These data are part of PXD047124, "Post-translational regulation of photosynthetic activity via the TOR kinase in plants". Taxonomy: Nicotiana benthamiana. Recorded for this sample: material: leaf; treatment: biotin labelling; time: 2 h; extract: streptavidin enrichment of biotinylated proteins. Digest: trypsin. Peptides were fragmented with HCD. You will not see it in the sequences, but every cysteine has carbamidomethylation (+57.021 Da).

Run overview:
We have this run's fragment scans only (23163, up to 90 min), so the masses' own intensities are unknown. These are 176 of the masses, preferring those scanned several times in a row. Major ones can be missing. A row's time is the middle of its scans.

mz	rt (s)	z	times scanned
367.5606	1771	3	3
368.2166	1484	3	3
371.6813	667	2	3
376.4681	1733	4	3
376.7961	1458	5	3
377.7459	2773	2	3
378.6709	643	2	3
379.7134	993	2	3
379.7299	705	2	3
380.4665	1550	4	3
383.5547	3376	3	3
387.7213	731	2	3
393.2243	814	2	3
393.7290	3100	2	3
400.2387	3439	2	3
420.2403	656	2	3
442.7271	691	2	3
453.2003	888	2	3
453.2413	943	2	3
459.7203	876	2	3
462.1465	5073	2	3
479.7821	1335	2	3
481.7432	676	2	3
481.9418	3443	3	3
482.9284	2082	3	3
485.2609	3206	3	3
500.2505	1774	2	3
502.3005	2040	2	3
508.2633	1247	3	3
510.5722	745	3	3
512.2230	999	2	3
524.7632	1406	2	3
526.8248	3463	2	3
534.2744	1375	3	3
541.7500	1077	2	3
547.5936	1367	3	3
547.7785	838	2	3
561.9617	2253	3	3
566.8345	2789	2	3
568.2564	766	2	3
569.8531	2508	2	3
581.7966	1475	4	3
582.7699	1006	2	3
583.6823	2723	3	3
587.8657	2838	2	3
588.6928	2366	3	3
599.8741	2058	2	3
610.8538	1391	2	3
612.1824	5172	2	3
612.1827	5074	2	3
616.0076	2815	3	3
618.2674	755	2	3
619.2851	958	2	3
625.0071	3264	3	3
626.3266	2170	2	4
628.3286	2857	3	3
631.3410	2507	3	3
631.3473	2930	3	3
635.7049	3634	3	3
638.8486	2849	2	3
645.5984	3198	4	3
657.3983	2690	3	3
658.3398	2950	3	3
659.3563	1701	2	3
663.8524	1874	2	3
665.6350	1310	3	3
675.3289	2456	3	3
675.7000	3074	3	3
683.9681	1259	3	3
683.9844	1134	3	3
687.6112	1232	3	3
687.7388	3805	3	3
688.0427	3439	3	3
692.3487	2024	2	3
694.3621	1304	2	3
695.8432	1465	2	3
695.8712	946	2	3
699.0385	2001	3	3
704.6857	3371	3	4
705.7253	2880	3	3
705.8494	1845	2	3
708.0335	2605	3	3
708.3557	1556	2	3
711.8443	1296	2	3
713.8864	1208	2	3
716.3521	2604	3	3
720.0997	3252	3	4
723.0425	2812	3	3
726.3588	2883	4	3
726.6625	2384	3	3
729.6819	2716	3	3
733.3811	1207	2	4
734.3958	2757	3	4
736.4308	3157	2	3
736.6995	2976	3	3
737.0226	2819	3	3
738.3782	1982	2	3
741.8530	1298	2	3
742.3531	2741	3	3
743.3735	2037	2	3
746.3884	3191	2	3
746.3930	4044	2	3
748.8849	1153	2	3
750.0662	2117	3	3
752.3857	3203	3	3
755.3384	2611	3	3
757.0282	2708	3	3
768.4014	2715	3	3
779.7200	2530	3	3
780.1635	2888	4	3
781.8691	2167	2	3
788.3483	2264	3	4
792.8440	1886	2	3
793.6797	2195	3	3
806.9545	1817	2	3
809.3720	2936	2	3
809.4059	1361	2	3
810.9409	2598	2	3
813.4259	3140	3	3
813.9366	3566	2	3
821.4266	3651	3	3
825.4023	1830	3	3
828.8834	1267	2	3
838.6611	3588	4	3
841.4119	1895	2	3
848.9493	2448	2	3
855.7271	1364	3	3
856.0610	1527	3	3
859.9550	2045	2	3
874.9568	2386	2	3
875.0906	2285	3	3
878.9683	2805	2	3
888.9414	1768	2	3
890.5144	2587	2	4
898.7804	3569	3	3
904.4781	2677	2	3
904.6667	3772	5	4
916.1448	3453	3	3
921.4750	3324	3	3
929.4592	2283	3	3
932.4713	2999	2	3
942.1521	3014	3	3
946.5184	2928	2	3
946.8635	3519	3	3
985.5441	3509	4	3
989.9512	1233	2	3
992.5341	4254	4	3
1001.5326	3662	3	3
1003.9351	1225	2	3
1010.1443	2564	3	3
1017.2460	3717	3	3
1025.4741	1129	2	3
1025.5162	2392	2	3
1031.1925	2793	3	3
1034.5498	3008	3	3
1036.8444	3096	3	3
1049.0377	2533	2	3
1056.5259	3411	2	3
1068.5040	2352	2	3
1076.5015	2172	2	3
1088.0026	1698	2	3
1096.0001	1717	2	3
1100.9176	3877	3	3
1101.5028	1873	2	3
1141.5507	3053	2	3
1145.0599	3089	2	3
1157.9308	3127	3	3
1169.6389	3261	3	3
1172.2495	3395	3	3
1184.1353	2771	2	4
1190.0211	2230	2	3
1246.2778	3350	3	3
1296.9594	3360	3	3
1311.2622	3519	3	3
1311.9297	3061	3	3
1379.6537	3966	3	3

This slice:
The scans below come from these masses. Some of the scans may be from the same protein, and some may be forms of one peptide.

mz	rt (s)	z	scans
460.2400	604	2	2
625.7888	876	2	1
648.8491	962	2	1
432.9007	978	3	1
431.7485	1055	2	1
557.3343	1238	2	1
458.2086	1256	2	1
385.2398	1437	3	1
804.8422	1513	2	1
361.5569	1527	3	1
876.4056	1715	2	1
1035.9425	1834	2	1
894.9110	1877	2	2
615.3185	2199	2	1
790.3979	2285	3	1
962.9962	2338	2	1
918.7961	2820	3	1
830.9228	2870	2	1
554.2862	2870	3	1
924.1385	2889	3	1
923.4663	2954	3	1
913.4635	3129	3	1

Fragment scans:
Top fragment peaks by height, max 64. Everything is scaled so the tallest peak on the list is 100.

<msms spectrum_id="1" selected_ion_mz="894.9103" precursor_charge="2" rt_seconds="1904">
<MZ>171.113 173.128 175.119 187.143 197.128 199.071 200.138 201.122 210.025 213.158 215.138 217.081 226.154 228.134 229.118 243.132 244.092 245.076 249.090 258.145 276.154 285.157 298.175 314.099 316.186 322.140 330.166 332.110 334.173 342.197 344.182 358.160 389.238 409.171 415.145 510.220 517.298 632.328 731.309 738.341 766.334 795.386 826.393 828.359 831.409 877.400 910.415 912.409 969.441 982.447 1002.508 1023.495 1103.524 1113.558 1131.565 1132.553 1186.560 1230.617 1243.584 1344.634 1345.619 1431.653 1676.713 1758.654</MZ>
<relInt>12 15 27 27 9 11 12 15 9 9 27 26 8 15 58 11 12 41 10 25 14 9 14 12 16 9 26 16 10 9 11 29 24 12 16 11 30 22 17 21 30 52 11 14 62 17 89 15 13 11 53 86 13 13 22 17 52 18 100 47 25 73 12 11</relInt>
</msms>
Assigned peaks: 199.071: internal ES-H2O; 201.122: a2; 215.138: internal LE-CO; 217.081: internal ES; 229.118: b2; 243.132: internal LE; 244.092: internal DQ; 245.076: internal DE; 258.145: y2-H2O; 276.154: y2; 314.099: internal DES-H2O; 322.140: internal TGY; 330.166: a3; 332.110: internal DES; 334.173: internal GYI; 358.160: b3; 389.238: y3; 409.171: internal STGY; 517.298: y4; 632.328: y5; 766.334: b7; 795.386: y6; 910.415: y7; 1023.495: y8; 1186.560: y9; 1243.584: y10; 1344.634: y11; 1431.653: y12
Assignment: LDESTGYIDYDQLEK
Est. probability: 0.99
Other possibilities: nothing close

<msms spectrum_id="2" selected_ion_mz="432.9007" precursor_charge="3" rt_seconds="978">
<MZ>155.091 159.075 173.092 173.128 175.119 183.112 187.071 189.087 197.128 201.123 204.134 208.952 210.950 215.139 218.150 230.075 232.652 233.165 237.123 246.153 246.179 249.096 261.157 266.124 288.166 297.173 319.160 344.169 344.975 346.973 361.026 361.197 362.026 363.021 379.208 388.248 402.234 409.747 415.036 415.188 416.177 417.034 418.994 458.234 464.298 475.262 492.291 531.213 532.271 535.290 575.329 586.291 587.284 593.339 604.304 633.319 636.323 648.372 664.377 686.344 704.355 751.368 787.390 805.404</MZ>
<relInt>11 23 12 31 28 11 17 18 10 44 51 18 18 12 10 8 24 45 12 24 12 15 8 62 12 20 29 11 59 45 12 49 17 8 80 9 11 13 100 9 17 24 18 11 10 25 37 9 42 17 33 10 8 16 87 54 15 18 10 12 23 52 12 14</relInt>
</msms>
Assigned peaks: 204.134: y2; 249.096: b2-NH3; 266.124: b2; 288.166: b5-H2O++; 297.173: b5++; 319.160: y3; 344.169: y7-NH3++; 361.197: b3-H2O; 379.208: b3; 415.188: y4-H2O; 416.177: y4-NH3; 464.298: a4; 475.262: b4-NH3; 492.291: b4; 532.271: y5; 575.329: b5-H2O; 593.339: b5; 633.319: y6; 664.377: b6; 686.344: y7-H2O; 704.355: y7; 787.390: y8-H2O; 805.404: y8
Assignment: HQLITATVNDGK
Est. probability: 0.99
Other possibilities: nothing close

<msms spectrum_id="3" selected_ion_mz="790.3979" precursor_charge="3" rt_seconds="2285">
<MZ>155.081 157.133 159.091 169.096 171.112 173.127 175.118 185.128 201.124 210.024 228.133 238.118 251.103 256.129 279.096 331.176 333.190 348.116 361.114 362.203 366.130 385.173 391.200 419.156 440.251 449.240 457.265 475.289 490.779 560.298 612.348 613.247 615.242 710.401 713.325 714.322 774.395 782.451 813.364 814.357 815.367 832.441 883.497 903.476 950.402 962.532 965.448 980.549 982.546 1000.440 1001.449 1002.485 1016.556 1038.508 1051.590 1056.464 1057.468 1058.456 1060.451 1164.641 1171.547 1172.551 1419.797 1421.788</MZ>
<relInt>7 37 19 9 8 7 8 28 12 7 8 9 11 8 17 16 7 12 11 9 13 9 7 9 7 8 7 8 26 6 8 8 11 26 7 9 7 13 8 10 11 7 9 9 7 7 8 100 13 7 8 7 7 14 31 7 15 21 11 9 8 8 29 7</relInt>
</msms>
Assigned peaks: 155.081: internal PG; 157.133: a2; 169.096: internal AP; 171.112: internal GL; 185.128: b2; 228.133: internal LGG; 238.118: internal PGT-H2O; 256.129: internal PGT; 362.203: y4; 385.173: internal EPGT; 440.251: internal PGTLA; 475.289: y5; 490.779: y10++; 612.348: y6; 710.401: y15++; 782.451: y8; 883.497: y9; 950.402: b8; 962.532: y10-H2O; 980.549: y10; 1051.590: y11; 1419.797: y15
Assignment: AIMNDFEEPGTLAPTGLHLGGTK
Est. probability: 0.90
Other possibilities: nothing close

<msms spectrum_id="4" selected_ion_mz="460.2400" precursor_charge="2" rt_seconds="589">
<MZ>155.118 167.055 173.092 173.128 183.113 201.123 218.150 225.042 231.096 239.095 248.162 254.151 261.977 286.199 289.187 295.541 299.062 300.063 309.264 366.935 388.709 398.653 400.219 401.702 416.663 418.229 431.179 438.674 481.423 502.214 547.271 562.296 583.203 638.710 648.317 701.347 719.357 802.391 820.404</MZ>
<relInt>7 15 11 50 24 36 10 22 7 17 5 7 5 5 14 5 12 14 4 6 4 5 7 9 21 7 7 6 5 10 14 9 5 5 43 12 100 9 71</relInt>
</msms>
Assigned peaks: 173.092: internal TA; 173.128: a2; 183.113: b2-H2O; 201.123: b2; 218.150: y2; 231.096: internal TE; 254.151: b3-H2O; 289.187: y3; 400.219: y4-H2O; 401.702: y8-H2O++; 418.229: y4; 431.179: internal ATEE; 547.271: y5; 648.317: y6; 701.347: y7-H2O; 719.357: y7; 802.391: y8-H2O; 820.404: y8
Assignment: VTATEEAAK
Est. probability: 0.99
Other possibilities: nothing close

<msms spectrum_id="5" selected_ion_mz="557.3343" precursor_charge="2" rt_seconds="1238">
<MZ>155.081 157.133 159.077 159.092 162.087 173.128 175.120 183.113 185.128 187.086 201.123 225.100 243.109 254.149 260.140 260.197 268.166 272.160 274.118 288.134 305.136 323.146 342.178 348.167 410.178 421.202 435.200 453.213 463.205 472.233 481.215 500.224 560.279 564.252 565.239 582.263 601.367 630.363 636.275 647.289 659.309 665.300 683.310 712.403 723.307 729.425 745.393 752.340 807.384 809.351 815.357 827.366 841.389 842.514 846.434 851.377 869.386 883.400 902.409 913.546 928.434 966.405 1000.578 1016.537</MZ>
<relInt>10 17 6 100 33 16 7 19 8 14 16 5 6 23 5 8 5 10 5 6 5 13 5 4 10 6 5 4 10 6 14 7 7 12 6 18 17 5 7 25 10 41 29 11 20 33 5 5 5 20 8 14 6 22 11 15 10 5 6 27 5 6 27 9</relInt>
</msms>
Assigned peaks: 173.128: a2; 183.113: b2-H2O; 201.123: b2; 254.149: b3-H2O; 260.197: y2; 272.160: b3; 342.178: internal NQV; 601.367: y5; 712.403: y6-NH3; 729.425: y6; 842.514: y7; 913.546: y8; 1000.578: y9
Assignment: LSALQNQVIK
Est. probability: 0.99
Other possibilities: nothing close

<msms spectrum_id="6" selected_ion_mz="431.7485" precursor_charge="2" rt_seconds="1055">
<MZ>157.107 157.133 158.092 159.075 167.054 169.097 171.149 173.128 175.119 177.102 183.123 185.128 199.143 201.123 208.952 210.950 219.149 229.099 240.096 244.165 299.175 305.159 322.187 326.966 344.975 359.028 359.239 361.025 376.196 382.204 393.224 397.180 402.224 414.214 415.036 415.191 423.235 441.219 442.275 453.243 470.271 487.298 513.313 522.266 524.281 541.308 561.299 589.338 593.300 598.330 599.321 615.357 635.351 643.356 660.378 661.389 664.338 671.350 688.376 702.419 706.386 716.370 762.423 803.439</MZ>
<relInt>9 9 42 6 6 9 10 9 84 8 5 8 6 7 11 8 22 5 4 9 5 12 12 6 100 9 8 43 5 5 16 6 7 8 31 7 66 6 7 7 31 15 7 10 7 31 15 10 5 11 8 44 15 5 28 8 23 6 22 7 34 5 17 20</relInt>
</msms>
Assigned peaks: 157.107: y1-H2O; 158.092: y1-NH3; 175.119: y1; 305.159: y2-NH3; 322.187: y2; 376.196: y3-NH3; 393.224: y3; 423.235: precursor-NH3++; 442.275: a4; 453.243: b4-NH3; 470.271: b4; 513.313: a5; 522.266: y4; 524.281: b5-NH3; 541.308: b5; 635.351: y5; 660.378: a6; 671.350: b6-NH3; 688.376: b6; 706.386: y6
Assignment: RALEAFR
Est. probability: 0.99
Other possibilities: nothing close
Further peaks fit a co-eluting peptide: VFQQALR, 2+, precursor 431.25. Ions: 359.239: y3; 487.298: y4; 615.357: y5; 762.423: y6

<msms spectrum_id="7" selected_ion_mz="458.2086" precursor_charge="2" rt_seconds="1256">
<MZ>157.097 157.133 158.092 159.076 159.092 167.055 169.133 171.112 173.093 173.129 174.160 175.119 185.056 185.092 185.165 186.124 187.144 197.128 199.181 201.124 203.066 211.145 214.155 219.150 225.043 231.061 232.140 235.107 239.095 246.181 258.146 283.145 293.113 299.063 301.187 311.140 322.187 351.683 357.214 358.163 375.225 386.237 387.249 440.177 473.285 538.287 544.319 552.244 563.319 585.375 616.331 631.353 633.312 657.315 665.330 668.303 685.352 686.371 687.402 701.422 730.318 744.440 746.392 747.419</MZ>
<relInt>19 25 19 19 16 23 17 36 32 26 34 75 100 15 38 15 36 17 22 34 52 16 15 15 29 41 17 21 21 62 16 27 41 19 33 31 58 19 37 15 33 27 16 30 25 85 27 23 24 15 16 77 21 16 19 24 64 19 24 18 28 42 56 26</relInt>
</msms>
Assigned peaks: 203.066: a2; 231.061: b2; 246.181: y2; 357.214: y3-H2O; 375.225: y3; 538.287: y4; 685.352: y5
Assignment: DDFYEVK
Est. probability: 0.95
Other possibilities: nothing close

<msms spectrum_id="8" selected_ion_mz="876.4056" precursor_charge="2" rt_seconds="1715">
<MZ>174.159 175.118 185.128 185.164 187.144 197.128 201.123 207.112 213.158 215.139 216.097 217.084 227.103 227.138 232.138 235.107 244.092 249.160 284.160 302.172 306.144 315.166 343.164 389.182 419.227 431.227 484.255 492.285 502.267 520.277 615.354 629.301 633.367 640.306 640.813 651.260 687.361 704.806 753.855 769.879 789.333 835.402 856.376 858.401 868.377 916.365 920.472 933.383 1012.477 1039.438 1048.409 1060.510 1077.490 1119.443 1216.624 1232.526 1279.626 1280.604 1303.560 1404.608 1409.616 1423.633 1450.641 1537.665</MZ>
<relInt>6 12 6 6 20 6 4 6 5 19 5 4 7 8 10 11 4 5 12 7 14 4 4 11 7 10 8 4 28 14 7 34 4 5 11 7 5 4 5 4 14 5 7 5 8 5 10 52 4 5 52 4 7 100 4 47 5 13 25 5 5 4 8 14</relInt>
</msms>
Assigned peaks: 175.118: y1; 185.128: internal AI; 187.144: a2; 197.128: b2-H2O; 201.123: internal LS; 207.112: internal SF-CO; 215.139: b2; 216.097: internal NE-CO; 232.138: y2; 235.107: internal SF; 244.092: internal NE; 284.160: b3-H2O; 302.172: b3; 306.144: internal SFA; 419.227: internal LSFA; 431.227: b4-H2O; 502.267: b5-H2O; 520.277: b5; 615.354: b6-H2O; 629.301: y6; 633.367: b6; 789.333: y7; 916.365: y9-NH3; 933.383: y9; 1048.409: y10; 1119.443: y11; 1232.526: y12; 1303.560: y13; 1450.641: y14; 1537.665: y15
Assignment: TLSFAIADGSCPGNEGR
Est. probability: 0.99
Other possibilities: nothing close

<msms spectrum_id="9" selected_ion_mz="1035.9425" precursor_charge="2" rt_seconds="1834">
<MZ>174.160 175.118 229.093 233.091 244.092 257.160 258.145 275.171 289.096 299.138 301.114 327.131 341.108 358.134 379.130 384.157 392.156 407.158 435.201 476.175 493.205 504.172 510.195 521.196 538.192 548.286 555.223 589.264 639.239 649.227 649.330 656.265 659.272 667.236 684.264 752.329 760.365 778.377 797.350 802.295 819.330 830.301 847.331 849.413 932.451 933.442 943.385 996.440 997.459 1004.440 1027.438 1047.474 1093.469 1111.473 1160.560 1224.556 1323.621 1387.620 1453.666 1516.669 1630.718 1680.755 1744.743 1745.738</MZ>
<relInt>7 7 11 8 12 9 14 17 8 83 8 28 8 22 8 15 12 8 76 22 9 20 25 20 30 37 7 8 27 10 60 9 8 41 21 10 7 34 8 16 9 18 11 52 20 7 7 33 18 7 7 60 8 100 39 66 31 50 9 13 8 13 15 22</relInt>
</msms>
Assigned peaks: 229.093: internal GGN; 244.092: internal NE; 257.160: y2-H2O; 258.145: y2-NH3; 275.171: y2; 289.096: internal CQ; 299.138: a2; 301.114: internal GNE; 327.131: b2; 358.134: internal GGNE; 384.157: b3; 392.156: internal YGGN; 407.158: internal NEY; 435.201: y3; 538.192: b5-NH3; 548.286: y4; 555.223: b5; 649.330: y5; 656.265: a6; 667.236: b6-NH3; 684.264: b6; 760.365: y6-H2O; 778.377: y6; 819.330: a7; 830.301: b7-NH3; 847.331: b7; 849.413: y7; 932.451: y8-CH4SO; 943.385: b8-NH3; 996.440: y8; 1027.438: precursor-NH3++; 1047.474: y9-CH4SO; 1093.469: y9-H2O; 1111.473: y9; 1160.560: y10-CH4SO; 1224.556: y10; 1323.621: y11-CH4SO; 1387.620: y11; 1516.669: y12; 1630.718: y13; 1680.755: y15-CH4SO; 1744.743: y15; 1745.738: y15 isotope
Assignment: YYGGNEYIDM[+15.9949]AETLCQK
Est. probability: 0.99
Other possibilities: nothing close

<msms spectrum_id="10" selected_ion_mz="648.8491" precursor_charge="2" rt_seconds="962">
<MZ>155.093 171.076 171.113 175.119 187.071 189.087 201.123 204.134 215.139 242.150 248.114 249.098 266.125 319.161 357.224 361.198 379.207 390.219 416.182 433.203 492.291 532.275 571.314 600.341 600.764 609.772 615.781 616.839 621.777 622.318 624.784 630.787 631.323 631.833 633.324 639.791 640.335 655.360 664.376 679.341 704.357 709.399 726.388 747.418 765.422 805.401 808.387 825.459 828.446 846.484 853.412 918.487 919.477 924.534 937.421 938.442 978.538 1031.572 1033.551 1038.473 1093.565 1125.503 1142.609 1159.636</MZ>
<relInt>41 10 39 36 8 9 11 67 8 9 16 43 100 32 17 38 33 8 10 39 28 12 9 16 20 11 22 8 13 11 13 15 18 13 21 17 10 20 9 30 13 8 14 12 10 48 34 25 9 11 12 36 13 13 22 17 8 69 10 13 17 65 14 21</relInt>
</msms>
The same neutral mass as scan 2, in a different charge state and at about the same time. The peaks in common include that scan's b4, b6, y2, y3, y5, y6, y7 and y8.
Assigned peaks: 201.123: internal TV; 204.134: y2; 215.139: internal IT; 242.150: internal QL; 248.114: b2-H2O; 249.098: b2-NH3; 266.125: b2; 319.161: y3; 361.198: b3-H2O; 379.207: b3; 416.182: y4-NH3; 433.203: y4; 492.291: b4; 532.275: y5; 571.314: y11-H2O++; 633.324: y6; 640.335: precursor-NH3++; 664.376: b6; 704.357: y7; 747.418: b7-H2O; 765.422: b7; 805.401: y8; 846.484: b8-H2O; 918.487: y9; 978.538: b9; 1031.572: y10; 1093.565: b10; 1142.609: y11-NH3; 1159.636: y11
Assignment: HQLITATVNDGK
Est. probability: 0.99
Other possibilities: nothing close
Further peaks fit a co-eluting peptide: AVSTEEGEQFAK, 2+, precursor 648.31. Ions: 171.113: b2; 622.318: y5; 679.341: y6; 808.387: y7; 937.421: y8; 1038.473: y9; 1125.503: y10

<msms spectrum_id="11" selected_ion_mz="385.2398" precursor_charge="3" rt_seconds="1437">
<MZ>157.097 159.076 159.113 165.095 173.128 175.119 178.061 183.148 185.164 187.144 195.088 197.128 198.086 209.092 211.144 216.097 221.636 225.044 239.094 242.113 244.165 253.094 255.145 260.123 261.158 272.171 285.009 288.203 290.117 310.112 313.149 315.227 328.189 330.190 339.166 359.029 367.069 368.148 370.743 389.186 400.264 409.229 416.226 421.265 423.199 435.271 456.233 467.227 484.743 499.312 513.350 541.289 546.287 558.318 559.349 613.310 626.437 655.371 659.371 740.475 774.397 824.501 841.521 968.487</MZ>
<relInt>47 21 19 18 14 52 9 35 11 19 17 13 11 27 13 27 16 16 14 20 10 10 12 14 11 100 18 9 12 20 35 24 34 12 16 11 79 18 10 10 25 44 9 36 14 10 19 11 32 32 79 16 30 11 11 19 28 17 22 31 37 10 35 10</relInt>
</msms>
Assigned peaks: 157.097: b2; 175.119: y1; 255.145: y2-NH3; 272.171: y2; 370.743: y6++; 400.264: y3; 421.265: y7++; 499.312: y9++; 513.350: y4; 626.437: y5; 740.475: y6; 824.501: y7-NH3; 841.521: y7
Assignment: GVGVTNILKPR
Est. probability: 0.99
Other possibilities: nothing close

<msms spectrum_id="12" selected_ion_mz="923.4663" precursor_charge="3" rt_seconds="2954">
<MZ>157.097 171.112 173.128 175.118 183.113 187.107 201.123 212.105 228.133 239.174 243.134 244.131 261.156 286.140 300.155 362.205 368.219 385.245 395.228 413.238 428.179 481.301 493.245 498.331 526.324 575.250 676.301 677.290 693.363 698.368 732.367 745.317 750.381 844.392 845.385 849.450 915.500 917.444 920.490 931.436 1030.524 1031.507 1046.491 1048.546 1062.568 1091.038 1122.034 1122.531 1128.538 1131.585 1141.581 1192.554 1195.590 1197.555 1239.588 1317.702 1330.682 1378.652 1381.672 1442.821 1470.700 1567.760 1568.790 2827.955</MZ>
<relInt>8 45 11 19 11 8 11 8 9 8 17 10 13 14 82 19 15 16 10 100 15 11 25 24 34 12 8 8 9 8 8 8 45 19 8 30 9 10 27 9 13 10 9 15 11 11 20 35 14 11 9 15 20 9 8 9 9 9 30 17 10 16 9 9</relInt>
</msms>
Assigned peaks: 171.112: b2; 228.133: internal AVG; 244.131: y2-NH3; 261.156: y2; 300.155: b3; 362.205: y3; 385.245: a4; 395.228: b4-H2O; 413.238: b4; 428.179: internal PSEN; 493.245: y4; 498.331: a5; 526.324: b5; 732.367: y14-NH3++; 1122.034: y21++; 1122.531: y21++ isotope; 1567.760: y15
Assignment: GLELIPSENFTSLSVM[+15.9949]QAVGSVMTNK
Est. probability: 0.90
Other possibilities: nothing close

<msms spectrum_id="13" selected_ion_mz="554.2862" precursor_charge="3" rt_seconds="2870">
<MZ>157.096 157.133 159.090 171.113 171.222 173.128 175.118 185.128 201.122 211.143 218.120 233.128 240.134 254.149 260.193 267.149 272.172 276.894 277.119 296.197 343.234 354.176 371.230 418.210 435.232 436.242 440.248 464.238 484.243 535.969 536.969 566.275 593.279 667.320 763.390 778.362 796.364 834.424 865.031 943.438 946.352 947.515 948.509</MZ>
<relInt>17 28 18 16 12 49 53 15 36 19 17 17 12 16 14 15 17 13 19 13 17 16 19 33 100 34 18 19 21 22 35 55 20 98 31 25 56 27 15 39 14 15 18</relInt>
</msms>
Assigned peaks: 171.113: internal AV; 173.128: a2; 175.118: y1; 201.122: b2; 218.120: y3++; 254.149: b3-H2O; 277.119: internal FE; 343.234: a4; 371.230: b4; 418.210: y3-NH3; 435.232: y3; 440.248: b5-H2O; 566.275: y4; 667.320: y5; 778.362: y6-H2O; 796.364: y6; 943.438: y7
Assignment: ISAVSIFFETMPYR
Est. probability: 0.99
Other possibilities: nothing close

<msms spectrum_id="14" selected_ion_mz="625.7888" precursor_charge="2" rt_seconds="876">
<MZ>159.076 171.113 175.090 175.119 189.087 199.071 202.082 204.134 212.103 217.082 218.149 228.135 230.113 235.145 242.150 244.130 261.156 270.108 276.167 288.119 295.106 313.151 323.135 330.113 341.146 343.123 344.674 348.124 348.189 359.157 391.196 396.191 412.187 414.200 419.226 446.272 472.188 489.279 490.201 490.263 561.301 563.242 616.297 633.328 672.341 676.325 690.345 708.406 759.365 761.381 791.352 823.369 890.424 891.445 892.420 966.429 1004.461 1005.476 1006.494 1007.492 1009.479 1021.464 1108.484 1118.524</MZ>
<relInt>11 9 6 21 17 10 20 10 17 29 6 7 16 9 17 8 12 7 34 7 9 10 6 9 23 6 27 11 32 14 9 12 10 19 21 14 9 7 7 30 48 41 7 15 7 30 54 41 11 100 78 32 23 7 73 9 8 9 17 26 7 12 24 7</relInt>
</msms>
Assigned peaks: 159.076: internal AS; 189.087: internal SE-CO; 199.071: internal SE-H2O; 202.082: internal SGG; 204.134: y2; 212.103: b3-H2O; 217.082: internal SE; 230.113: b3; 244.130: y3-NH3; 261.156: y3; 270.108: internal ASE-H2O; 288.119: internal ASE; 330.113: internal SEM-H2O; 341.146: b4-H2O; 348.124: internal SEM; 348.189: y4; 359.157: b4; 419.226: y5; 472.188: b5-H2O; 490.201: b5; 490.263: y6; 561.301: y7; 690.345: y8; 761.381: y9; 892.420: y10; 1021.464: y11
Assignment: AASEMAEAAASGGK
Est. probability: 0.99
Other possibilities: nothing close

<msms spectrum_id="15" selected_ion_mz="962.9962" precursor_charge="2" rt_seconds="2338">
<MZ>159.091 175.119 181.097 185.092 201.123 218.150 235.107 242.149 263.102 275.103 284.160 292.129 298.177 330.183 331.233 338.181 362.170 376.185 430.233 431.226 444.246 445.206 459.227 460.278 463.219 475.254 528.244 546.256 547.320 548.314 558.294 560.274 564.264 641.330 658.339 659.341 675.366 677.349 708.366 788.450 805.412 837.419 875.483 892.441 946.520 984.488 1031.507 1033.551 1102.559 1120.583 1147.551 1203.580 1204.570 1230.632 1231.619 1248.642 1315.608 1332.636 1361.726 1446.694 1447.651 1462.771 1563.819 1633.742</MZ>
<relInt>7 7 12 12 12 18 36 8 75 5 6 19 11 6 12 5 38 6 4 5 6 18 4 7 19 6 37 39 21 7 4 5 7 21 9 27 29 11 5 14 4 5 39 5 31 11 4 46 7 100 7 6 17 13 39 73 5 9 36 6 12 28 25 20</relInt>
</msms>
Assigned peaks: 201.123: y2-NH3; 218.150: y2; 235.107: a2; 242.149: internal LQ; 263.102: b2; 331.233: y3; 362.170: b3; 444.246: internal TTLQ; 445.206: b4-H2O; 460.278: y4; 463.219: b4; 546.256: b5-H2O; 564.264: b5; 658.339: y6-NH3; 659.341: b6-H2O; 675.366: y6; 677.349: b6; 788.450: y7; 805.412: b7; 875.483: y8; 892.441: b8; 946.520: y9; 1033.551: y10; 1120.583: y11; 1230.632: y12-H2O; 1231.619: y12-NH3; 1248.642: y12; 1361.726: y13; 1462.771: y14; 1563.819: y15
Assignment: DFVTTLQSSASIQSEIAK
Est. probability: 0.99
Other possibilities: nothing close

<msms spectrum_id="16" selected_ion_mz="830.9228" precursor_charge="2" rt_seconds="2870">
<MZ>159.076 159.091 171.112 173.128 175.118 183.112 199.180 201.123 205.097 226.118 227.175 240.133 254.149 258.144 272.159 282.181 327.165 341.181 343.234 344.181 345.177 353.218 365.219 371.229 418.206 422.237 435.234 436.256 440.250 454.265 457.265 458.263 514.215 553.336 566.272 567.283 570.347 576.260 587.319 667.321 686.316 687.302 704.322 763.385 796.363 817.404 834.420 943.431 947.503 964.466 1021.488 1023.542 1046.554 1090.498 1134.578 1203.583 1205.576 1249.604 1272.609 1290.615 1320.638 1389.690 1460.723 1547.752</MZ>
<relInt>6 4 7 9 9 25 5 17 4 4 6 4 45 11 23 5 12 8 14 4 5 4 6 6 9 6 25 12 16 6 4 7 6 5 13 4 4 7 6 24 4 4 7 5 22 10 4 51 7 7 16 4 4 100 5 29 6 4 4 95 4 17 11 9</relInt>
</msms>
The same neutral mass as scan 13, in a different charge state and at about the same time. The peaks in common include that scan's b2, b4, y1, y3, y4, y5, y6 and y7.
Assigned peaks: 159.076: internal SA; 171.112: internal AV; 173.128: a2; 175.118: y1; 183.112: b2-H2O; 201.123: b2; 240.133: internal SAV-H2O; 254.149: b3-H2O; 258.144: internal SAV; 272.159: b3; 343.234: a4; 345.177: internal SAVS; 353.218: b4-H2O; 371.229: b4; 418.206: y3-NH3; 435.234: y3; 440.250: b5-H2O; 458.263: b5; 553.336: b6-H2O; 566.272: y4; 667.321: y5; 796.363: y6; 943.431: y7; 1090.498: y8; 1203.583: y9; 1272.609: y10-H2O; 1290.615: y10; 1389.690: y11; 1460.723: y12; 1547.752: y13
Assignment: ISAVSIFFETMPYR
Est. probability: 0.99
Other possibilities: nothing close
Further peaks fit a co-eluting peptide: LLTELLGTPTEADLGFLQNEDAK, 3+, precursor 830.10. Ions: 227.175: b2; 457.265: b4; 570.347: b5; 576.260: y5; 704.322: y6; 817.404: y7; 964.466: y8; 1021.488: y9; 1134.578: y10; 1249.604: y11; 1320.638: y12

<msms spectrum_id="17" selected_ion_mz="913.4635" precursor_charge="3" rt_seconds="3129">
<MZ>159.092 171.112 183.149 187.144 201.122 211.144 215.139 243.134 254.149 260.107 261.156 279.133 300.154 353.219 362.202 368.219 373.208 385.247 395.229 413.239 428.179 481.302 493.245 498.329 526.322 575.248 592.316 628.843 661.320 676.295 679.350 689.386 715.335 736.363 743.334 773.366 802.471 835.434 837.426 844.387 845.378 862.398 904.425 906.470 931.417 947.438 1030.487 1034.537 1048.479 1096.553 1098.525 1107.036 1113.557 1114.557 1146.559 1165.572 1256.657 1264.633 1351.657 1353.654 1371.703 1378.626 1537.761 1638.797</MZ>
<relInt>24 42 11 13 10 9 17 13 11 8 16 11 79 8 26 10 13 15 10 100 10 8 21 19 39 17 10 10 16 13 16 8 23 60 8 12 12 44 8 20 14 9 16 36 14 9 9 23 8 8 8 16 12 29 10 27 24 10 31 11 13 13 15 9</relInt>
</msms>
Assigned peaks: 171.112: b2; 183.149: internal IP-CO; 211.144: internal IP; 215.139: internal LE-CO; 243.134: internal LE; 260.107: internal MQ; 261.156: y2; 300.154: b3; 362.202: y3; 373.208: internal SVSV; 395.229: b4-H2O; 413.239: b4; 428.179: internal PSEN; 493.245: y4; 498.329: a5; 526.322: b5; 575.248: internal PSENF; 592.316: y5; 676.295: internal PSENFT; 679.350: y6; 736.363: y7; 835.434: y8; 906.470: y9; 1034.537: y10; 1098.525: y21-NH3++; 1107.036: y21++; 1165.572: y11; 1264.633: y12; 1351.657: y13; 1537.761: y15; 1638.797: y16
Assignment: GLELIPSENFTSVSVMQAVGSVMTNK
Est. probability: 0.99
Other possibilities: nothing close

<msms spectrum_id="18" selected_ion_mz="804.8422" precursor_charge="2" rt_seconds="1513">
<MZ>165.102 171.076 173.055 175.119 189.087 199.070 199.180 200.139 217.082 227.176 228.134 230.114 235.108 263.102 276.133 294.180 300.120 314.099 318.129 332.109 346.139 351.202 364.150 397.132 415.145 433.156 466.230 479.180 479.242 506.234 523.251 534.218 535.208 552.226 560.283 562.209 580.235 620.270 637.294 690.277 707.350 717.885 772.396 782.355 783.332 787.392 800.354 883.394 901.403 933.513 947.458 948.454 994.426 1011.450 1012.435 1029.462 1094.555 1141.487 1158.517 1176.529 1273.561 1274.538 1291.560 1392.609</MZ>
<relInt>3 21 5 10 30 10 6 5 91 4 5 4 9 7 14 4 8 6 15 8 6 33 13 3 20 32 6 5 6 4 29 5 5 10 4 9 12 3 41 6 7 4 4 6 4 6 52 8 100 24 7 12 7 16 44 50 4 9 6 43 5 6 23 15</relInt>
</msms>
Assigned peaks: 173.055: internal GD; 189.087: a2; 199.070: b2-H2O; 217.082: b2; 230.114: internal QT; 235.108: internal DF-CO; 263.102: internal DF; 276.133: internal FQ; 294.180: y2; 300.120: b3-H2O; 314.099: internal DTD-H2O; 318.129: b3; 332.109: internal DTD; 346.139: internal TDF-H2O; 351.202: y3; 364.150: internal TDF; 415.145: b4-H2O; 433.156: b4; 466.230: y4; 479.180: internal DTDF; 523.251: y5; 562.209: b5-H2O; 620.270: y6-NH3; 637.294: y6; 690.277: b6-H2O; 782.355: y7-H2O; 783.332: y7-NH3; 800.354: y7; 883.394: y8-H2O; 901.403: y8; 1011.450: y9-H2O; 1012.435: y9-NH3; 1029.462: y9; 1158.517: y10-H2O; 1176.529: y10; 1274.538: y11-NH3; 1291.560: y11; 1392.609: y12
Assignment: TDTDFQTYNGDGFK
Est. probability: 0.99
Other possibilities: nothing close

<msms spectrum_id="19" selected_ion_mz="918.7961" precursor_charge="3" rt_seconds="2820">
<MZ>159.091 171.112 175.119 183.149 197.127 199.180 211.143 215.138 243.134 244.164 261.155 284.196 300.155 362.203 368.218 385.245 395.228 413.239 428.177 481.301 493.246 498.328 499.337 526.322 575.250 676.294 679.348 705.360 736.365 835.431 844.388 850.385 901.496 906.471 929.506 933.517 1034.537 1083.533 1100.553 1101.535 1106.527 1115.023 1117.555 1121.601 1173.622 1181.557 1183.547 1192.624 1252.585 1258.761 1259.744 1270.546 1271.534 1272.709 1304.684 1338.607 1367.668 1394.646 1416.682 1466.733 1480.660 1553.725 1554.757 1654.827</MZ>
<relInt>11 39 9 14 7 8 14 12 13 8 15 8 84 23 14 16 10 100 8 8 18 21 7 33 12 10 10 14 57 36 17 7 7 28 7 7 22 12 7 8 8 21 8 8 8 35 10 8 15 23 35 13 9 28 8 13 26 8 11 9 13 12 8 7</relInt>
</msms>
Against scan 17, the neutral mass is about 16.00 Da heavier. Recurring here: scan 17's y2, y3, y4, y6, y7, y8, y9 and y10. Moved by the same mass, divided by the ion's charge: that scan's y11 to 1181.557, y13 to 1367.668, y16 to 1654.827, y21++ to 1115.023.
Assigned peaks: 171.112: b2; 183.149: internal IP-CO; 211.143: internal IP; 215.138: internal LE-CO; 243.134: internal LE; 261.155: y2; 300.155: b3; 362.203: y3; 385.245: a4; 395.228: b4-H2O; 413.239: b4; 428.177: internal PSEN; 493.246: y4; 498.328: a5; 526.322: b5; 676.294: internal PSENFT; 679.348: y6; 736.365: y7; 835.431: y8; 906.471: y9; 1034.537: y10; 1083.533: b10-NH3; 1100.553: b10; 1106.527: y21-NH3++; 1115.023: y21++; 1181.557: y11; 1367.668: y13; 1466.733: y14; 1654.827: y16
Assignment: GLELIPSENFTSVSVM[+15.9949]QAVGSVMTNK
Est. probability: 0.99
Other possibilities: nothing close

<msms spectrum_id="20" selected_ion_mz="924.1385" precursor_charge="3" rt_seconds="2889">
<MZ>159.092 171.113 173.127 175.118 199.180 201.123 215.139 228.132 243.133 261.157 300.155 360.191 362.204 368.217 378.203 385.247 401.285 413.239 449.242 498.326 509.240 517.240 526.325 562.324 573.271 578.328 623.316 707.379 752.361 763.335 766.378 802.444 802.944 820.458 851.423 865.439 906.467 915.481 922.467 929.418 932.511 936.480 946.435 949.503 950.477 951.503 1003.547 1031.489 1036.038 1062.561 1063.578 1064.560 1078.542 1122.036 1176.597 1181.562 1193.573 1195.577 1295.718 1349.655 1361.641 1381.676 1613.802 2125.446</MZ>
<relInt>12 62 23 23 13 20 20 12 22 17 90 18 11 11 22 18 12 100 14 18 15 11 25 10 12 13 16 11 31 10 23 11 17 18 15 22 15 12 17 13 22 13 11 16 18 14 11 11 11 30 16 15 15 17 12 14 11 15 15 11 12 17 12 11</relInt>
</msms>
Assigned peaks: 171.113: b2; 228.132: internal AVG; 261.157: y2; 300.155: b3; 362.204: y3; 385.247: a4; 413.239: b4; 449.242: internal FTSL; 498.326: a5; 509.240: y4; 526.325: b5; 752.361: y7; 851.423: y8; 922.467: y9; 1122.036: y21++; 1181.562: y11; 1349.655: y13-H2O
Assignment: GLELIPSENFTSLSVMQAVGSVM[+15.9949]TNK picked at isotope +2
Est. probability: 0.90
Other possibilities: nothing close

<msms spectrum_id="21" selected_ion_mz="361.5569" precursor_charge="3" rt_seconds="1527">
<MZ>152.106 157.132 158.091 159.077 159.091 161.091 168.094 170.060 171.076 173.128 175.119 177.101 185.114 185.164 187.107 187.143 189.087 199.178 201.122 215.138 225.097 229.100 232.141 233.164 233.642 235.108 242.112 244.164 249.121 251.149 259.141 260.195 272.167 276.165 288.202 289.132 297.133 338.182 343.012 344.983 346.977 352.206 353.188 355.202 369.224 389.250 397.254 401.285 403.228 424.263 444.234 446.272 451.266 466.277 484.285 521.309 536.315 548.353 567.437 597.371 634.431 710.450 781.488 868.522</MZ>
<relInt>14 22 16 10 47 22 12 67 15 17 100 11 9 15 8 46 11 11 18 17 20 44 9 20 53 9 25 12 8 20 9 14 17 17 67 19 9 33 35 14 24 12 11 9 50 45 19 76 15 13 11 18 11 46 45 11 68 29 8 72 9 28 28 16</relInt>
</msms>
Assigned peaks: 187.143: a2; 215.138: b2; 233.642: y4-H2O++; 260.195: y2; 338.182: internal LSH; 397.254: y3; 403.228: b8-H2O++; 451.266: internal ILSH; 466.277: y4-H2O; 484.285: y4; 597.371: y5; 710.450: y6; 781.488: y7; 868.522: y8
Assignment: LTSAILSHLK
Est. probability: 0.99
Other possibilities: nothing close

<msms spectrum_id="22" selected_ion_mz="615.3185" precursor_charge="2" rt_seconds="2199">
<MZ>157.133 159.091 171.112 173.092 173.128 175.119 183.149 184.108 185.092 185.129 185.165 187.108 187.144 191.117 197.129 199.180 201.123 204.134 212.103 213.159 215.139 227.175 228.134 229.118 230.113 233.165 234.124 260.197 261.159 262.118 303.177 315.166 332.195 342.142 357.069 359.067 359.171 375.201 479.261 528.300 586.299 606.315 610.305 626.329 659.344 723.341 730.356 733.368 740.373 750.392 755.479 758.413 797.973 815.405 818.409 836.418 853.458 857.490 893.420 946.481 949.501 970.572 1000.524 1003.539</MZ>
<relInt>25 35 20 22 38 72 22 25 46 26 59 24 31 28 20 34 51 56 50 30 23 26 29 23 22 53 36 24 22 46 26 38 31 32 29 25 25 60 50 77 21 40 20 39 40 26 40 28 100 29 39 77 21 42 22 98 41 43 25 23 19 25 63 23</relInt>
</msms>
Assigned peaks: 187.108: y2-NH3; 204.134: y2; 212.103: b2-H2O; 230.113: b2; 315.166: y3-NH3; 332.195: y3; 359.171: b3-H2O; 375.201: internal FIN; 479.261: y4; 586.299: b5-H2O; 606.315: precursor-H2O++; 626.329: y5; 723.341: y6-NH3; 733.368: b6-H2O; 740.373: y6; 853.458: y7; 1000.524: y8
Assignment: QTFINFFQGK
Est. probability: 0.99
Other possibilities: nothing close

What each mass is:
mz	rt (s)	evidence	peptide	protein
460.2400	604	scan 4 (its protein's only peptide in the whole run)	VTATEEAAK	Protein PLASTID MOVEMENT IMPAIRED 2 (A0A1S4CNS9) (rests on one peptide)
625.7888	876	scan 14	AASEMAEAAASGGK	Alanine--tRNA ligase (A0A1S4B5E8)
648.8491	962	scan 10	HQLITATVNDGK	PSBP2
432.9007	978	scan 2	HQLITATVNDGK	PSBP2
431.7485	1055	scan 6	RALEAFR	Serine hydroxymethyltransferase (A0A1U7YG19)
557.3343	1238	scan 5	LSALQNQVIK	Alanine--tRNA ligase (A0A1S4B5E8)
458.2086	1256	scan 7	DDFYEVK	Carbamoyl phosphate synthase arginine-specific large chain, chloroplastic (A0A1U7WN60)
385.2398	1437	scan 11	GVGVTNILKPR	5-oxoprolinase (A0A1U7X7C9)
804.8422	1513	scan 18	TDTDFQTYNGDGFK	PSBP2 (or a close relative)
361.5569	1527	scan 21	LTSAILSHLK	Uncharacterized protein LOC104243908 (A0A1U7YFB0)
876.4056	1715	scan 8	TLSFAIADGSCPGNEGR	Alanine--tRNA ligase (A0A1S4B5E8)
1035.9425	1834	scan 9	YYGGNEYIDM[+15.9949]AETLCQK	Serine hydroxymethyltransferase (A0A1U7YG19)
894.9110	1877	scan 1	LDESTGYIDYDQLEK	Serine hydroxymethyltransferase (A0A1U7YG19) (or a close relative)
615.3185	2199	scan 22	QTFINFFQGK	Alanine--tRNA ligase (A0A1S4B5E8)
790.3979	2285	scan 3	AIMNDFEEPGTLAPTGLHLGGTK	Profilin (A0A1U7WGL4)
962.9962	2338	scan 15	DFVTTLQSSASIQSEIAK	Serine hydroxymethyltransferase (A0A1U7YG19)
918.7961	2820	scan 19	GLELIPSENFTSVSVM[+15.9949]QAVGSVMTNK	Serine hydroxymethyltransferase (A0A1U7YG19)
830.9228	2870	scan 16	ISAVSIFFETMPYR	Serine hydroxymethyltransferase (A0A1U7YG19)
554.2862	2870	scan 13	ISAVSIFFETMPYR	Serine hydroxymethyltransferase (A0A1U7YG19)
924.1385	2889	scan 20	GLELIPSENFTSLSVMQAVGSVM[+15.9949]TNK picked at isotope +2	a variant or close relative of Serine hydroxymethyltransferase (A0A1U7YG19)
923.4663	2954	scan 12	GLELIPSENFTSLSVM[+15.9949]QAVGSVMTNK	a variant or close relative of Serine hydroxymethyltransferase (A0A1U7YG19)
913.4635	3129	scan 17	GLELIPSENFTSVSVMQAVGSVMTNK	Serine hydroxymethyltransferase (A0A1U7YG19)

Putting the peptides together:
- Scans 1, 6, 9, 12, 13, 15, 16, 17, 19 and 20: 7 peptides of Serine hydroxymethyltransferase (LOC104246713, A0A1U7YG19, Nicotiana sylvestris) or of its close relatives.
- Scans 2, 10 and 18: 2 peptides of Oxygen-evolving enhancer protein 2-2, chloroplastic (PSBP2, P18212, Nicotiana tabacum). These scans cover residues 93-106 and 223-234 of its 265 residues. 1 of the peptides could also come from a close relative.
- Scans 5, 8, 14 and 22: 4 peptides of Alanine--tRNA ligase (LOC107804690, A0A1S4B5E8, Nicotiana tabacum). These scans cover residues 90-99, 381-397, 879-888 and 904-917 of its 1027 residues.